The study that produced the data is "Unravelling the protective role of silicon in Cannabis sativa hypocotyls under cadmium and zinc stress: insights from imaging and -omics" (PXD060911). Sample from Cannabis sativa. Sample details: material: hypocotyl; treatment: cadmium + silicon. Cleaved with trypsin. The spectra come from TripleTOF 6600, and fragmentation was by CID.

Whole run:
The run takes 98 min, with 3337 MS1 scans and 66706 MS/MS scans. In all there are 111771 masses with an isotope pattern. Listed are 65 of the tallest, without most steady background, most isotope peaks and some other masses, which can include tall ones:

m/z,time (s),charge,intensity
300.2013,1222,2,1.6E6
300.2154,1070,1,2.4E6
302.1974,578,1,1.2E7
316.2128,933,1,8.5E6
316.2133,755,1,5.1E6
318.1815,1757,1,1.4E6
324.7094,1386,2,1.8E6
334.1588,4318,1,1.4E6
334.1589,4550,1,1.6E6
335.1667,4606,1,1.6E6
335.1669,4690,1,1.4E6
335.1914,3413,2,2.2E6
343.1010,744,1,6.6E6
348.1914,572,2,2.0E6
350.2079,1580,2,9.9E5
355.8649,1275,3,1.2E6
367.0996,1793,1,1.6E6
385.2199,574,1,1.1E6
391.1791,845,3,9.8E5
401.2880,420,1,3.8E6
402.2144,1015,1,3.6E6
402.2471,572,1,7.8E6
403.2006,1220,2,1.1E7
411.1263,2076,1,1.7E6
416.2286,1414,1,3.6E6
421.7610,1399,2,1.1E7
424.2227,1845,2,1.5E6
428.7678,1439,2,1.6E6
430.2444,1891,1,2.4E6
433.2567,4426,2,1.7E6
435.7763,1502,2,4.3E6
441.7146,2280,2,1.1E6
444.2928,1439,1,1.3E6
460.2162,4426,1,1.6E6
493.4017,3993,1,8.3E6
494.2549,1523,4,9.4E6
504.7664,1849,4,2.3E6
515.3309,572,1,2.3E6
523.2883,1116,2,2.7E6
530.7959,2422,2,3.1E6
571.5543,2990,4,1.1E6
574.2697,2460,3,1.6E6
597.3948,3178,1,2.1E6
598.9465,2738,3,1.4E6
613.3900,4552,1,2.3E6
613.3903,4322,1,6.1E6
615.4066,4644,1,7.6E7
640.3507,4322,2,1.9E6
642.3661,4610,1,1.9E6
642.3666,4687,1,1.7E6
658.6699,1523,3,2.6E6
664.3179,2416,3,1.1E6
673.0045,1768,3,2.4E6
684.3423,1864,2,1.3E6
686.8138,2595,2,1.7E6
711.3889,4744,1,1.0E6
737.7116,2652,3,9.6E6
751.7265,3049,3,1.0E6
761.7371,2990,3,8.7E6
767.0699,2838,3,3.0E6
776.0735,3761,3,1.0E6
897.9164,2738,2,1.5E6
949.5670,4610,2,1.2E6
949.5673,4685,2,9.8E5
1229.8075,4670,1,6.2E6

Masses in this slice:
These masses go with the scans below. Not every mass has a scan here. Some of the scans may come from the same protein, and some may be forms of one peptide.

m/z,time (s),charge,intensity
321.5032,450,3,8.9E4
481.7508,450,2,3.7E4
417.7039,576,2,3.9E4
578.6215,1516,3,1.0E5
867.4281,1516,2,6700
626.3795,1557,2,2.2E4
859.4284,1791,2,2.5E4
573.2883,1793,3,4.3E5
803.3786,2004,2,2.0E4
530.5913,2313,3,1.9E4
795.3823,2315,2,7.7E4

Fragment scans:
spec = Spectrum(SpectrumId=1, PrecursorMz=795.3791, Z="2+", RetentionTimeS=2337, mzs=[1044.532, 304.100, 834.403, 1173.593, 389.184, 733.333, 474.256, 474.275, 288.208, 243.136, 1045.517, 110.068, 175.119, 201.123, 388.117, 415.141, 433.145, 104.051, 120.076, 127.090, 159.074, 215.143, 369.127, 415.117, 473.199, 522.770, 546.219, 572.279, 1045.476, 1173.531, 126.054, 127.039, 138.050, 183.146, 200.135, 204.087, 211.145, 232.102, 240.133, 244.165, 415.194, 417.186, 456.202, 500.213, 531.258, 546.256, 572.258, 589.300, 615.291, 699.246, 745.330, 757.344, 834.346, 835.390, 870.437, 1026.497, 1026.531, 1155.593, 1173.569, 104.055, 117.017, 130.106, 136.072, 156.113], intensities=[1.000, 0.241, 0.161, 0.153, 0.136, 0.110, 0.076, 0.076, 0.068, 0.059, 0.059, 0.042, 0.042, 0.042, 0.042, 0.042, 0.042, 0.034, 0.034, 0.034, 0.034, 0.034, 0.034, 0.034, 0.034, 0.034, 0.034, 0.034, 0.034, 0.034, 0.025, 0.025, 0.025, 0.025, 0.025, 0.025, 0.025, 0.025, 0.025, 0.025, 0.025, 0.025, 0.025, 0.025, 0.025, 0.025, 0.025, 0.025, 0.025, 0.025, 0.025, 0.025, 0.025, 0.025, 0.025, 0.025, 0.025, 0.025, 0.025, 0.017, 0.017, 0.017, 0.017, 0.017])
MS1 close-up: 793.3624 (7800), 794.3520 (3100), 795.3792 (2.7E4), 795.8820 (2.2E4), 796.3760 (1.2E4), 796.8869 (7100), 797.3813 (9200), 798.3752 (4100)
Leading candidate: MGDIEPLTGSDGEIR
Estimated confidence: confident, 99%
From: Peroxidase (LOC115719602, A0A803PWX8)
Identified fragments: 104.051 is imm(M) | 175.119 is y(1) | 211.145 is internal PL | 215.143 is internal LT | 243.136 is internal IE | 288.208 is y(2) | 304.100 is b(3) | 417.186 is b(4) | 474.256 is y(9)++ | 474.275 is y(4) | 522.770 is y(10)++ | 546.219 is b(5) | 572.258 is y(5)-NH3 | 589.300 is y(5) | 733.333 is y(7) | 834.403 is y(8) | 1026.531 is y(10)-H2O | 1044.532 is y(10) | 1155.593 is y(11)-H2O | 1173.531 is b(12) | 1173.569 is y(11)

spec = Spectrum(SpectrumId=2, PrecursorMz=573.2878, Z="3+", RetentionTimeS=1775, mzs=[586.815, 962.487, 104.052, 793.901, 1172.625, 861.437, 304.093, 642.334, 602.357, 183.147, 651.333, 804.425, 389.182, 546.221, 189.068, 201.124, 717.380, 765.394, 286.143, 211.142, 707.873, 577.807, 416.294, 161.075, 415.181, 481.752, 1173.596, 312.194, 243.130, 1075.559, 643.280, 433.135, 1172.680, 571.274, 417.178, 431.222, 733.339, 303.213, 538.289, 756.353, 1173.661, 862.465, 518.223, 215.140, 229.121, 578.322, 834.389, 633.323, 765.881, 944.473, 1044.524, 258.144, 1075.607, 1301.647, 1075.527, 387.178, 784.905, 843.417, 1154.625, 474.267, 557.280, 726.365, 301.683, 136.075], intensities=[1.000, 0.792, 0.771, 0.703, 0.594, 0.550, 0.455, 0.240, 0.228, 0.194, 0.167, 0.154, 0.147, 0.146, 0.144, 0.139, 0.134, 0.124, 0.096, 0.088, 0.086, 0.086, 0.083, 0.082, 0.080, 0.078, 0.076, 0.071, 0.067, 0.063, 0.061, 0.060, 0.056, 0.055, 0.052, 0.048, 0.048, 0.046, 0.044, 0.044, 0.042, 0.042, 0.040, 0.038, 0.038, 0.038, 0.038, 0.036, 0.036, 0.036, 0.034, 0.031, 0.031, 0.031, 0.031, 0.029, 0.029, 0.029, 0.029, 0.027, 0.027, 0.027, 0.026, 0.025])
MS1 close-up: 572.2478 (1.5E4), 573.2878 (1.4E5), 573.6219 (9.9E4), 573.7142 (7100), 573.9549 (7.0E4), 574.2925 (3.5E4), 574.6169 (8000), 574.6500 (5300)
Against scan 1, the neutral mass is about 128.10 Da heavier. Shared peaks include that scan's b(3), b(4) and b(5). Moved by the same mass, divided by the ion's charge: scan 1's y(1) to 303.213 (y(2) here), y(7) to 861.437 (y(8) here), y(8) to 962.487 (y(9) here), y(10) to 1172.625 (y(11) here), y(10)++ to 586.815 (y(11)++ here).
Leading candidate: MGDIEPLTGSDGEIRK
Estimated confidence: confident, 99%
From: Peroxidase (LOC115719602, A0A803PWX8)
Identified fragments: 104.052 is imm(M) | 161.075 is a(2) | 183.147 is internal PL-CO | 189.068 is b(2) | 211.142 is internal PL | 301.683 is y(5)++ | 303.213 is y(2) | 304.093 is b(3) | 389.182 is a(4) | 415.181 is internal GDIE | 416.294 is y(3) | 417.178 is b(4) | 431.222 is y(8)++ | 481.752 is y(9)++ | 518.223 is a(5) | 538.289 is y(10)++ | 546.221 is b(5) | 577.807 is y(11)-H2O++ | 586.815 is y(11)++ | 602.357 is y(5) | 642.334 is y(12)-H2O++ | 643.280 is b(6) | 651.333 is y(12)++ | 707.873 is y(13)++ | 717.380 is y(6) | 756.353 is b(7) | 765.394 is y(14)++ | 784.905 is y(15)-H2O++ | 793.901 is y(15)++ | 804.425 is y(7) | 843.417 is y(8)-H2O | 861.437 is y(8) | 944.473 is y(9)-H2O | 962.487 is y(9) | 1075.559 is y(10) | 1154.625 is y(11)-H2O | 1172.625 is y(11) | 1301.647 is y(12)

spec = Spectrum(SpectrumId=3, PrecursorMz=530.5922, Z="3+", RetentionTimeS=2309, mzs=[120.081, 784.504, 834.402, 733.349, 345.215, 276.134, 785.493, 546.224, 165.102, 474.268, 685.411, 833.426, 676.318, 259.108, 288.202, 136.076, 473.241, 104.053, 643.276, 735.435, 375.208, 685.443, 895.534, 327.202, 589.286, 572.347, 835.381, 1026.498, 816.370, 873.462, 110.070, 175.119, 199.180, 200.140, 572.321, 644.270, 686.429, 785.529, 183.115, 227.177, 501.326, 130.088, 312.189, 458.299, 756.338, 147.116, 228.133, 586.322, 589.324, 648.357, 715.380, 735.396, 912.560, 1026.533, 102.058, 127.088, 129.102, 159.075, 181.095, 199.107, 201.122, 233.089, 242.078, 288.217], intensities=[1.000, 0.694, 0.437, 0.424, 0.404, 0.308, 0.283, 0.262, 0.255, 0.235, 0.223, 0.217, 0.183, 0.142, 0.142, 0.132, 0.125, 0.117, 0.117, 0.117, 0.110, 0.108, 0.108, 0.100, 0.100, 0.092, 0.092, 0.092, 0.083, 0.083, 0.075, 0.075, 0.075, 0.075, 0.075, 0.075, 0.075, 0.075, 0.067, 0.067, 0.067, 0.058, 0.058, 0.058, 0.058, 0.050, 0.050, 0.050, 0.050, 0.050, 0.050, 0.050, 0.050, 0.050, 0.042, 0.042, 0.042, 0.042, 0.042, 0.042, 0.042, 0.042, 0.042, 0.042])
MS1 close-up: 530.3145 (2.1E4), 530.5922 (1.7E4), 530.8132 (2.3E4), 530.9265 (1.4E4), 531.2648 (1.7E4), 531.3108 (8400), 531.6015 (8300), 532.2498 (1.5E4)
Same neutral mass as scan 1, at another charge and at about the same time. Recurring here: scan 1's b(5), y(1), y(2), y(4), y(7) and y(8).
Leading candidate: MGDIEPLTGSDGEIR
Estimated confidence: confident, 99%
From: Peroxidase (LOC115719602, A0A803PWX8)
Identified fragments: 104.053 is imm(M) | 175.119 is y(1) | 288.202 is y(2) | 474.268 is y(4) | 546.224 is b(5) | 643.276 is b(6) | 733.349 is y(7) | 834.402 is y(8)

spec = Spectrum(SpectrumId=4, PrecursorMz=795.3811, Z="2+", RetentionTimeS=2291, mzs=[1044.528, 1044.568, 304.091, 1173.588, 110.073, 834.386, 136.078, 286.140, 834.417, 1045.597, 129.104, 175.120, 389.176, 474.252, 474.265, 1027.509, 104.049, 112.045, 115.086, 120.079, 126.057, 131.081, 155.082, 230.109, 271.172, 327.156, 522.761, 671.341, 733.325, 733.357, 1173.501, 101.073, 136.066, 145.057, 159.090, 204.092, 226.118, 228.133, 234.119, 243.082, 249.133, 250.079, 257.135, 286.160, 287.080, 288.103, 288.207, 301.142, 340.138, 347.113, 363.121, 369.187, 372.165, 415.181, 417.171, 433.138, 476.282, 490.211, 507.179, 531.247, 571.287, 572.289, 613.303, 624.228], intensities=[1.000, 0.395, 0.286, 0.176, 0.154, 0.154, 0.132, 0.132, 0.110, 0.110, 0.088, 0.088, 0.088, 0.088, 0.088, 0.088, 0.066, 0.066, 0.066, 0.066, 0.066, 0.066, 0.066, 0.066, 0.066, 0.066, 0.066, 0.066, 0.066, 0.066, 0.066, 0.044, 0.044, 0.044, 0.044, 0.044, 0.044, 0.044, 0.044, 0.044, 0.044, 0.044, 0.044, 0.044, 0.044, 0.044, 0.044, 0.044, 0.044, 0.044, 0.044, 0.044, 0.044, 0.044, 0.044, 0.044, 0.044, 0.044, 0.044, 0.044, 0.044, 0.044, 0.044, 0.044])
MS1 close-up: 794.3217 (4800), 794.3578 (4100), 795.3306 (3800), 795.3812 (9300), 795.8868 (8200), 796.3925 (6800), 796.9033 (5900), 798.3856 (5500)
The same precursor as scan 1. Shared peaks include scan 1's y(1), y(2), y(4), y(8), y(9)++, y(10), y(10)++ and y(11).
Leading candidate: MGDIEPLTGSDGEIR
Estimated confidence: confident, 99%
From: Peroxidase (LOC115719602, A0A803PWX8)
Identified fragments: 175.120 is y(1) | 271.172 is y(2)-NH3 | 286.140 is internal GDI | 288.207 is y(2) | 304.091 is b(3) | 415.181 is internal GDIE | 474.252 is y(9)++ | 474.265 is y(4) | 522.761 is y(10)++ | 571.287 is y(5)-H2O | 733.357 is y(7) | 834.386 is y(8) | 1027.509 is y(10)-NH3 | 1044.528 is y(10) | 1173.501 is b(12) | 1173.588 is y(11)

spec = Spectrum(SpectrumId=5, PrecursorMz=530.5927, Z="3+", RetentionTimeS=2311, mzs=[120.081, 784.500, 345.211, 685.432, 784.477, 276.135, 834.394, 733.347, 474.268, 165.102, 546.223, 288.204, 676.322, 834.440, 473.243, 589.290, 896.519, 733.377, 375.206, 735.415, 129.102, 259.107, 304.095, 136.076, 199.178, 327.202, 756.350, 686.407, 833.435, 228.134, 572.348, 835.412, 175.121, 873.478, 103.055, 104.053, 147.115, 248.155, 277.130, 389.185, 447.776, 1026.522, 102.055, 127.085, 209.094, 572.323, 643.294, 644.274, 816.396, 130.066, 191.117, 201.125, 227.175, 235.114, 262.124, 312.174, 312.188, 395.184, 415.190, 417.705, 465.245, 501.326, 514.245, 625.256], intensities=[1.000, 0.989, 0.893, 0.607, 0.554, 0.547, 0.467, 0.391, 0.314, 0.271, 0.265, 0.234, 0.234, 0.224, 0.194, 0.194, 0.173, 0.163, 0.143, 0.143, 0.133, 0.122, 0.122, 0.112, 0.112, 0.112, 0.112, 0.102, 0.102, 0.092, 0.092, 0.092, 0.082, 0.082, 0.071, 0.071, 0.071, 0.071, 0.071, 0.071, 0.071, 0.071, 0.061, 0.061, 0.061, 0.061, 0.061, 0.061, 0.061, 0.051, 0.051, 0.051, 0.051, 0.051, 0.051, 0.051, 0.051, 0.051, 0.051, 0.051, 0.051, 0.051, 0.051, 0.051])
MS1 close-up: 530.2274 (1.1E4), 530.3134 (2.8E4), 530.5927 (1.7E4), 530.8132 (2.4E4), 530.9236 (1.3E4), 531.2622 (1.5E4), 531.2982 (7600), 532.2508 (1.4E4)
The same precursor as scan 3 and at about the same time. Shared peaks include scan 3's b(5), y(1), y(2), y(4), y(7) and y(8).
Leading candidate: MGDIEPLTGSDGEIR
Estimated confidence: confident, 99%
From: Peroxidase (LOC115719602, A0A803PWX8)
Identified fragments: 102.055 is imm(E) | 104.053 is imm(M) | 175.121 is y(1) | 288.204 is y(2) | 304.095 is b(3) | 417.705 is y(8)++ | 465.245 is y(9)-H2O++ | 474.268 is y(4) | 546.223 is b(5) | 589.290 is y(5) | 625.256 is b(6)-H2O | 676.322 is y(6) | 733.347 is y(7) | 756.350 is b(7) | 816.396 is y(8)-H2O | 834.394 is y(8) | 1026.522 is y(10)-H2O

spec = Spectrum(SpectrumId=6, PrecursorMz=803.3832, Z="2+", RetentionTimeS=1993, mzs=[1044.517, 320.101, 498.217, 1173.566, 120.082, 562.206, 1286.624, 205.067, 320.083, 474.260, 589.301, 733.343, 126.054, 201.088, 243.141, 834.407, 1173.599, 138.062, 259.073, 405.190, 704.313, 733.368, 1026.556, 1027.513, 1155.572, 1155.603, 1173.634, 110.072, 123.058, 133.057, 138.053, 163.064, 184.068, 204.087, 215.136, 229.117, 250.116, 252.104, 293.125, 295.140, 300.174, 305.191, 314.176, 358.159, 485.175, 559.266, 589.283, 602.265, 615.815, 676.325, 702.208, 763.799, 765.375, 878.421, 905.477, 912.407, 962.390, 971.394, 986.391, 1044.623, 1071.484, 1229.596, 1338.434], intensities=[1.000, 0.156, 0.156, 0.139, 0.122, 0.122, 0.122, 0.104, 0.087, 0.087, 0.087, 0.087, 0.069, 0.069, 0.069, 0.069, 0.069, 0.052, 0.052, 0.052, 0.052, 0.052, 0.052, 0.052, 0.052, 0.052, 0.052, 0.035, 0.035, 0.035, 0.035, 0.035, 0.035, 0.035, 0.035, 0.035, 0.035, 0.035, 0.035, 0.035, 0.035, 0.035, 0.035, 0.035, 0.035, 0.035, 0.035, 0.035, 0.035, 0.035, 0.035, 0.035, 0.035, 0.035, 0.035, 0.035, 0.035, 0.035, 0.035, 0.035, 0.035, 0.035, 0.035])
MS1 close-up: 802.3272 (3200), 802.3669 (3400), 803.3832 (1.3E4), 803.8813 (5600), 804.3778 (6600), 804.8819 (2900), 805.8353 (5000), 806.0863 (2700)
Relative to scan 5, the neutral mass is about 16.00 Da heavier. The peaks in common include that scan's y(4), y(5), y(6), y(7) and y(8).
Leading candidate: M[+15.9949]GDIEPLTGSDGEIR
Estimated confidence: confident, 99%
From: Peroxidase (LOC115719602, A0A803PWX8)
Identified fragments: 205.067 is b(2) | 358.159 is internal DIE | 474.260 is y(4) | 498.217 is b(5)-CH4SO | 589.301 is y(5) | 676.325 is y(6) | 733.343 is y(7) | 834.407 is y(8) | 912.407 is b(9)-H2O | 1027.513 is y(10)-NH3 | 1044.517 is y(10) | 1155.572 is y(11)-H2O | 1173.566 is y(11)

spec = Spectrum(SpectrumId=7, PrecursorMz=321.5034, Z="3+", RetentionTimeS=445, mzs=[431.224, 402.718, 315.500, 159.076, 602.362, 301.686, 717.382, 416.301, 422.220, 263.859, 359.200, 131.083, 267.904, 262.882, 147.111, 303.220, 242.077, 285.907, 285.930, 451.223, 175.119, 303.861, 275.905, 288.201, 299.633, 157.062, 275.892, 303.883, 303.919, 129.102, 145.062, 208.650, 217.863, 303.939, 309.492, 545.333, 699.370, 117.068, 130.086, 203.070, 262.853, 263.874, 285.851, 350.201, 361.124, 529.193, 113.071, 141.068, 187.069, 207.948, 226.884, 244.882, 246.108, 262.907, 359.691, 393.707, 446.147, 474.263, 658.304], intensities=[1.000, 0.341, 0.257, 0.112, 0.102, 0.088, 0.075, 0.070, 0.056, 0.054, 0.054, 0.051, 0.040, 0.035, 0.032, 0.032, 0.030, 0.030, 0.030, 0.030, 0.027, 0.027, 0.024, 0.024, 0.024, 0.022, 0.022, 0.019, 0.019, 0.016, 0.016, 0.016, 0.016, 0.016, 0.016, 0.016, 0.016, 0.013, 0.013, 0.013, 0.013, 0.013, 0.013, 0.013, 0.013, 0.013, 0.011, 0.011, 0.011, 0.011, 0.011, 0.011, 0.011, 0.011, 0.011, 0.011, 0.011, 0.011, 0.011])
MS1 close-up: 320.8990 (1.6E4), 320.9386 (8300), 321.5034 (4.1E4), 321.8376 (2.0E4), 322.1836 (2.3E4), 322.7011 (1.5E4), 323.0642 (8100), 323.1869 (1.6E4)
Relative to scan 2, the neutral mass is about 755.35 Da lighter. The peaks in common include scan 2's y(2), y(3), y(5), y(5)++, y(6) and y(8)++.
Leading candidate: TGSDGEIRK
Estimated confidence: confident, 99%
From: Peroxidase (LOC115719602, A0A803PWX8)
Identified fragments: 117.068 is internal GS-CO | 129.102 is y(1)-H2O | 130.086 is y(1)-NH3 | 131.083 is a(2) | 141.068 is b(2)-H2O | 145.062 is internal GS | 147.111 is y(1) | 159.076 is b(2) | 208.650 is y(3)++ | 246.108 is b(3) | 301.686 is y(5)++ | 303.220 is y(2) | 315.500 is precursor-H2O+++ | 359.200 is y(6)++ | 393.707 is y(7)-H2O++ | 402.718 is y(7)++ | 416.301 is y(3) | 422.220 is y(8)-H2O++ | 431.224 is y(8)++ | 529.193 is b(6)-H2O | 545.333 is y(4) | 602.362 is y(5) | 699.370 is y(6)-H2O | 717.382 is y(6)

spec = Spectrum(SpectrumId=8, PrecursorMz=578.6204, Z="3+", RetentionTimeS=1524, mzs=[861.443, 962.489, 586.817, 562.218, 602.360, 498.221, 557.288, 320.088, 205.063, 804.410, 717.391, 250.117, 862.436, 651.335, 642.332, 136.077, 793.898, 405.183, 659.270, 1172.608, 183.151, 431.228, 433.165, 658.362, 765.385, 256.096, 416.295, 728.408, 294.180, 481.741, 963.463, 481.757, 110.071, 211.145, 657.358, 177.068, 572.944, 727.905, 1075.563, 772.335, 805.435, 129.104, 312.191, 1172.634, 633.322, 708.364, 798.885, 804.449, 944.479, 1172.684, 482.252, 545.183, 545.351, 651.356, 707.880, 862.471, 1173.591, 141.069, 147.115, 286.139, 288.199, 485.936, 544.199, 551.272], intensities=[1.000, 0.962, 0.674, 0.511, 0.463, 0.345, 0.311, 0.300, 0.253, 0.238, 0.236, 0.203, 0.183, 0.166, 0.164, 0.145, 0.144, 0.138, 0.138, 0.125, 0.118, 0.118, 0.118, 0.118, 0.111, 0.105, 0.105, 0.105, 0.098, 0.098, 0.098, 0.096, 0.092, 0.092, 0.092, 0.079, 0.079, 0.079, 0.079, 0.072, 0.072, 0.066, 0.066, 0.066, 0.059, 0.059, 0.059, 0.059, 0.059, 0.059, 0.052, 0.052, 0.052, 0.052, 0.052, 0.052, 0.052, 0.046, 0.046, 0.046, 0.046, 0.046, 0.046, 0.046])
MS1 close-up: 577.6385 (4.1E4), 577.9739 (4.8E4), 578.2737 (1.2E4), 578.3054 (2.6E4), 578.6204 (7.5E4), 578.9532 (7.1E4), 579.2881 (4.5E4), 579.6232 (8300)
Against scan 2, the neutral mass is about 16.00 Da heavier. Shared peaks include that scan's y(9)++, y(10), y(11), y(11)++, y(12)++, y(13)++, y(14)++ and y(15)++. Moved by the same mass: scan 2's b(2) to 205.063, b(3) to 320.088, b(5) to 562.218, b(6) to 659.270.
Leading candidate: M[+15.9949]GDIEPLTGSDGEIRK
Estimated confidence: confident, 99%
From: Peroxidase (LOC115719602, A0A803PWX8)
Identified fragments: 147.115 is y(1) | 177.068 is a(2) | 183.151 is internal PL-CO | 205.063 is b(2) | 211.145 is internal PL | 286.139 is internal GDI | 294.180 is internal PLT-H2O | 312.191 is internal PLT | 320.088 is b(3) | 416.295 is y(3) | 431.228 is y(8)++ | 481.741 is y(9)++ | 498.221 is b(5)-CH4SO | 544.199 is b(5)-H2O | 545.351 is y(4) | 557.288 is precursor-CH4SO+++ | 562.218 is b(5) | 572.944 is precursor-NH3+++ | 586.817 is y(11)++ | 602.360 is y(5) | 642.332 is y(12)-H2O++ | 651.335 is y(12)++ | 659.270 is b(6) | 707.880 is y(13)++ | 717.391 is y(6) | 765.385 is y(14)++ | 793.898 is y(15)++ | 804.410 is y(7) | 861.443 is y(8) | 944.479 is y(9)-H2O | 962.489 is y(9) | 1075.563 is y(10) | 1172.634 is y(11)

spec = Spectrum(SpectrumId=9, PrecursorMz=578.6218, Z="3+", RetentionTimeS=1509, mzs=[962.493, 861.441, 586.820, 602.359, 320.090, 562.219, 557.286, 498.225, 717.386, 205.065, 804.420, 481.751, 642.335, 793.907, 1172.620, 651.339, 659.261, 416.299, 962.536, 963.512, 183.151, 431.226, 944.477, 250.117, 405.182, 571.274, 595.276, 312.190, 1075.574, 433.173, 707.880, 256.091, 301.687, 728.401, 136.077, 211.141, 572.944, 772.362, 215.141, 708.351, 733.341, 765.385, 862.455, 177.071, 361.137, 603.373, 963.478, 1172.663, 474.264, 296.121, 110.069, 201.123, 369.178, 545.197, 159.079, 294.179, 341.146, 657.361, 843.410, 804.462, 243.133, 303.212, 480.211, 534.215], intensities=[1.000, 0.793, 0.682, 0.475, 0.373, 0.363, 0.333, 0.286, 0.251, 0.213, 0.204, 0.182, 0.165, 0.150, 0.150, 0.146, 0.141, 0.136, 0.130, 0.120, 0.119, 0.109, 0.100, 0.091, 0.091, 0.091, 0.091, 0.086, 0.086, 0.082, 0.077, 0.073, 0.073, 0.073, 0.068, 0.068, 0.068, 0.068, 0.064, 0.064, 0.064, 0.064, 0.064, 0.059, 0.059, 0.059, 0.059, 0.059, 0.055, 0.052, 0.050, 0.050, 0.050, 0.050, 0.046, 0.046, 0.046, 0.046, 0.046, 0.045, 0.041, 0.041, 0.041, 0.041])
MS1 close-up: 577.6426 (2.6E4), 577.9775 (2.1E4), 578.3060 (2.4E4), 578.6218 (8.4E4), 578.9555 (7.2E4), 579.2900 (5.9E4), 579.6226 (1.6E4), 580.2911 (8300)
Same precursor as scan 8 and at about the same time. Shared peaks include that scan's y(9)++, y(10), y(11), y(11)++, y(12)++, y(13)++, y(14)++ and y(15)++.
Leading candidate: M[+15.9949]GDIEPLTGSDGEIRK
Estimated confidence: confident, 99%
From: Peroxidase (LOC115719602, A0A803PWX8)
Identified fragments: 177.071 is a(2) | 205.065 is b(2) | 215.141 is internal LT | 243.133 is internal IE | 256.091 is b(3)-CH4SO | 294.179 is internal PLT-H2O | 301.687 is y(5)++ | 303.212 is y(2) | 312.190 is internal PLT | 320.090 is b(3) | 361.137 is internal TGSD | 369.178 is b(4)-CH4SO | 405.182 is a(4) | 416.299 is y(3) | 431.226 is y(8)++ | 433.173 is b(4) | 481.751 is y(9)++ | 557.286 is precursor-CH4SO+++ | 562.219 is b(5) | 571.274 is internal PLTGSD | 572.944 is precursor-NH3+++ | 586.820 is y(11)++ | 595.276 is b(6)-CH4SO | 602.359 is y(5) | 642.335 is y(12)-H2O++ | 651.339 is y(12)++ | 659.261 is b(6) | 707.880 is y(13)++ | 708.351 is b(7)-CH4SO | 717.386 is y(6) | 765.385 is y(14)++ | 772.362 is b(7) | 793.907 is y(15)++ | 804.420 is y(7) | 861.441 is y(8) | 944.477 is y(9)-H2O | 962.493 is y(9) | 1075.574 is y(10) | 1172.620 is y(11)

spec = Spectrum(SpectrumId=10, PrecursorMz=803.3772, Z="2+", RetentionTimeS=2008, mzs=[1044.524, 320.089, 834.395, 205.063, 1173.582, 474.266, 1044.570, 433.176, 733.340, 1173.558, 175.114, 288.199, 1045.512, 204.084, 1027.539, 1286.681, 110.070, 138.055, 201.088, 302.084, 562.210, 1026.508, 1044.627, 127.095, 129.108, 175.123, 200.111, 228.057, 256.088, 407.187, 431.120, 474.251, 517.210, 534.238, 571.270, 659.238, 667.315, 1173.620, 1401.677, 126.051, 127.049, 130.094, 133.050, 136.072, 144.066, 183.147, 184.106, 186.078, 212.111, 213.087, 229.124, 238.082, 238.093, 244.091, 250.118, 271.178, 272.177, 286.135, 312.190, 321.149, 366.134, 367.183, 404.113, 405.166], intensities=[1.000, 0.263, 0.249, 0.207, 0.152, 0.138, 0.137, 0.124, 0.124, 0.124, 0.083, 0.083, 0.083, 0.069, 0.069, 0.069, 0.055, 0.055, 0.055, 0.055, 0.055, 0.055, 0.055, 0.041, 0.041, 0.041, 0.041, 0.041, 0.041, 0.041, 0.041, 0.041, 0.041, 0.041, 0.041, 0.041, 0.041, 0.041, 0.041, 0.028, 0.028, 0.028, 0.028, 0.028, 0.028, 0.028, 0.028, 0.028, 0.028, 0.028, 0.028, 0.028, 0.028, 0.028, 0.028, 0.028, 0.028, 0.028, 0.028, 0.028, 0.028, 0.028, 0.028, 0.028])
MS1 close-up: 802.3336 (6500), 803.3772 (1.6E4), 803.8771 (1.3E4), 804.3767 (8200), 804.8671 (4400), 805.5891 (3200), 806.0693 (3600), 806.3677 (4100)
Same precursor as scan 6 and at about the same time. Recurring here: that scan's b(2), y(4), y(7), y(8), y(10) and y(11).
Leading candidate: M[+15.9949]GDIEPLTGSDGEIR
Estimated confidence: confident, 99%
From: Peroxidase (LOC115719602, A0A803PWX8)
Identified fragments: 205.063 is b(2) | 271.178 is y(2)-NH3 | 288.199 is y(2) | 302.084 is b(3)-H2O | 312.190 is internal PLT | 320.089 is b(3) | 367.183 is y(7)++ | 433.176 is b(4) | 474.251 is y(9)++ | 474.266 is y(4) | 562.210 is b(5) | 571.270 is internal PLTGSD | 733.340 is y(7) | 834.395 is y(8) | 1026.508 is y(10)-H2O | 1044.524 is y(10) | 1173.582 is y(11) | 1286.681 is y(12) | 1401.677 is y(13)

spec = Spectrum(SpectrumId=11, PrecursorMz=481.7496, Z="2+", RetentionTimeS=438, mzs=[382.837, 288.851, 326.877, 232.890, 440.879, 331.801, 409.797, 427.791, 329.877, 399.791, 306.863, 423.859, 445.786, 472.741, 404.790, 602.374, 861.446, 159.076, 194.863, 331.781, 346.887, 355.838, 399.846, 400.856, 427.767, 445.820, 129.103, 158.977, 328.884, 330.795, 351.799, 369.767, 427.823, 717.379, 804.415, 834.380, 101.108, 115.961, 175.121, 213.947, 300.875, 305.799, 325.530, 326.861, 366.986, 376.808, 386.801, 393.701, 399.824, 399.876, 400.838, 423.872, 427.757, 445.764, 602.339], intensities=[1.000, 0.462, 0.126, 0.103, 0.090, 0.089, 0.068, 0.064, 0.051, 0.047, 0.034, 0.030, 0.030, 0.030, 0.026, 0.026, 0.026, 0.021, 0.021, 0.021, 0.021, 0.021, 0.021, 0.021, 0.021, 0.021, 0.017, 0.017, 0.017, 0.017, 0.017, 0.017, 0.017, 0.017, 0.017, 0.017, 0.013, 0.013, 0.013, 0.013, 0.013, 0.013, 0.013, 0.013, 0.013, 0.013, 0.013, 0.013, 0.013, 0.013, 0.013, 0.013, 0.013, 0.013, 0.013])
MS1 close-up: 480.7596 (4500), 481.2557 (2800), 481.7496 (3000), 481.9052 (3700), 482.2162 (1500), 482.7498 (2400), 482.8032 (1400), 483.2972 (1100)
Same neutral mass as scan 7, in a different charge state and at about the same time. Shared peaks include scan 7's b(2), y(5) and y(6).
Leading candidate: TGSDGEIRK
Estimated confidence: fairly confident, 90%
From: Peroxidase (LOC115719602, A0A803PWX8)
Identified fragments: 101.108 is imm(K) | 129.103 is y(1)-H2O | 159.076 is b(2) | 393.701 is y(7)-H2O++ | 472.741 is precursor-H2O++ | 602.374 is y(5) | 717.379 is y(6) | 804.415 is y(7) | 861.446 is y(8)

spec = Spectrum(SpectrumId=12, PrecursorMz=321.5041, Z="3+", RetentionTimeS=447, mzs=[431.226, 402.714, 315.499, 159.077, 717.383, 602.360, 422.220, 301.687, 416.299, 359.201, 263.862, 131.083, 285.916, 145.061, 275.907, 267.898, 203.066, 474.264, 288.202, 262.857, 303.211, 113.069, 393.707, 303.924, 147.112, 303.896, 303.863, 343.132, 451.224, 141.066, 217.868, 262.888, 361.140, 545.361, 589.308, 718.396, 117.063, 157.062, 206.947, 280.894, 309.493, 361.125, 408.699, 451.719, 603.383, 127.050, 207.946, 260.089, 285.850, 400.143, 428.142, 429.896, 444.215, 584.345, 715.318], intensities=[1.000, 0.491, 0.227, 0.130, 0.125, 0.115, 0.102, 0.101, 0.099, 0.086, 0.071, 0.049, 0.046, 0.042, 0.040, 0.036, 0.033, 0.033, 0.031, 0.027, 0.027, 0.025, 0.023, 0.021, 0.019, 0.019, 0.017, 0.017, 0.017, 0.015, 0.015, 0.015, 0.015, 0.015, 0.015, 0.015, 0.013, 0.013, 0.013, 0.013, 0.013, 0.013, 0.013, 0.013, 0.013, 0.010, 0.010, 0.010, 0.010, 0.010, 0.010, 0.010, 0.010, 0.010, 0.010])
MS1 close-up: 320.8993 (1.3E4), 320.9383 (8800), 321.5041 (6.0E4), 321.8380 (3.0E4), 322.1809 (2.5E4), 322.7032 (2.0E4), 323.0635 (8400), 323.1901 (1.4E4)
Same precursor as scan 7 and at about the same time. The peaks in common include that scan's y(2), y(3), y(5), y(5)++, y(6), y(6)++, y(7)++ and y(8)++.
Leading candidate: TGSDGEIRK
Estimated confidence: confident, 99%
From: Peroxidase (LOC115719602, A0A803PWX8)
Identified fragments: 127.050 is internal GS-H2O | 131.083 is a(2) | 141.066 is b(2)-H2O | 145.061 is internal GS | 147.112 is y(1) | 159.077 is b(2) | 203.066 is internal SD | 260.089 is internal GSD | 301.687 is y(5)++ | 303.211 is y(2) | 315.499 is precursor-H2O+++ | 359.201 is y(6)++ | 361.140 is b(4) | 393.707 is y(7)-H2O++ | 400.143 is b(5)-H2O | 402.714 is y(7)++ | 408.699 is b(8)++ | 416.299 is y(3) | 422.220 is y(8)-H2O++ | 431.226 is y(8)++ | 584.345 is y(5)-H2O | 602.360 is y(5) | 717.383 is y(6)

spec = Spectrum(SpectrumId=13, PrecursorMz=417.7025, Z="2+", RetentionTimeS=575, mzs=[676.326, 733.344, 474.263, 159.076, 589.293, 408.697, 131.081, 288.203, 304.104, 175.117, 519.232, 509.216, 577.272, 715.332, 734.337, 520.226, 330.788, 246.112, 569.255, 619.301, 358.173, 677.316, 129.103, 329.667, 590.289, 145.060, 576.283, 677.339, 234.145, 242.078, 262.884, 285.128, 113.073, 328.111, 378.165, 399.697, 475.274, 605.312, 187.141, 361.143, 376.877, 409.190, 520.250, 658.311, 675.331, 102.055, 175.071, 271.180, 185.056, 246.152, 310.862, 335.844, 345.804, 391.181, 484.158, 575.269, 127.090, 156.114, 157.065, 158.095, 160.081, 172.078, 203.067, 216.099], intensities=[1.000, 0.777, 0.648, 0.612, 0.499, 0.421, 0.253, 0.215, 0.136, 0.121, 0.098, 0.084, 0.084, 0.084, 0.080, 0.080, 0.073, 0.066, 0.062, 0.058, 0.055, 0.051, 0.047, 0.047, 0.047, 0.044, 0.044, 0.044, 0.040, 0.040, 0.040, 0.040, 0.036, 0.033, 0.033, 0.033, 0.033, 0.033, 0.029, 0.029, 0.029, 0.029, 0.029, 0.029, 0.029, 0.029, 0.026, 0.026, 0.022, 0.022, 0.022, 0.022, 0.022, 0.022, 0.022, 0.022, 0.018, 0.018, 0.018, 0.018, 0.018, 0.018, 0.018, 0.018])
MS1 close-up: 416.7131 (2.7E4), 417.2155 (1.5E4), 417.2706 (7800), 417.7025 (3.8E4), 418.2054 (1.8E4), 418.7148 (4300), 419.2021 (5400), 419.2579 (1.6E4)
Against scan 11, the neutral mass is about 128.09 Da lighter. Shared peaks include that scan's b(2). Shifted by that mass: scan 11's y(6) to 589.293 (y(5) here), y(7) to 676.326 (y(6) here), y(8) to 733.344 (y(7) here).
Leading candidate: TGSDGEIR
Estimated confidence: confident, 99%
From: Peroxidase (LOC115719602, A0A803PWX8)
Identified fragments: 102.055 is imm(E) | 131.081 is a(2) | 145.060 is internal GS | 158.095 is y(1)-NH3 | 159.076 is b(2) | 160.081 is b(2) iso1 | 175.071 is internal SD-CO | 175.117 is y(1) | 185.056 is internal SD-H2O | 203.067 is internal SD | 246.112 is b(3) | 271.180 is y(2)-NH3 | 288.203 is y(2) | 329.667 is y(6)-H2O++ | 358.173 is y(7)-H2O++ | 361.143 is b(4) | 408.697 is precursor-H2O++ | 409.190 is precursor-NH3++ | 474.263 is y(4) | 589.293 is y(5) | 658.311 is y(6)-H2O | 676.326 is y(6) | 715.332 is y(7)-H2O | 733.344 is y(7)

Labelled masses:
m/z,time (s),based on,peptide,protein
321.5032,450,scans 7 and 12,TGSDGEIRK,Peroxidase (A0A803PWX8)
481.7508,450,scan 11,TGSDGEIRK,Peroxidase (A0A803PWX8)
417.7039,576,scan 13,TGSDGEIR,Peroxidase (A0A803PWX8)
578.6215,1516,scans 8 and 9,M[+15.9949]GDIEPLTGSDGEIRK,Peroxidase (A0A803PWX8)
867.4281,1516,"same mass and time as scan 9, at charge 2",M[+15.9949]GDIEPLTGSDGEIRK,Peroxidase (A0A803PWX8)
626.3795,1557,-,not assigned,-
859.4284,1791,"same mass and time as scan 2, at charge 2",MGDIEPLTGSDGEIRK,Peroxidase (A0A803PWX8)
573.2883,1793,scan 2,MGDIEPLTGSDGEIRK,Peroxidase (A0A803PWX8)
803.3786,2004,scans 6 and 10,M[+15.9949]GDIEPLTGSDGEIR,Peroxidase (A0A803PWX8)
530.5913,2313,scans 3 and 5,MGDIEPLTGSDGEIR,Peroxidase (A0A803PWX8)
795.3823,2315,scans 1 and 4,MGDIEPLTGSDGEIR,Peroxidase (A0A803PWX8)

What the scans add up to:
- Scans 1, 2, 3, 4, 5, 6, 7, 8, 9, 10, 11, 12 and 13: 4 peptides of Peroxidase (LOC115719602, A0A803PWX8). These scans cover residues 306-321 of its 327 residues.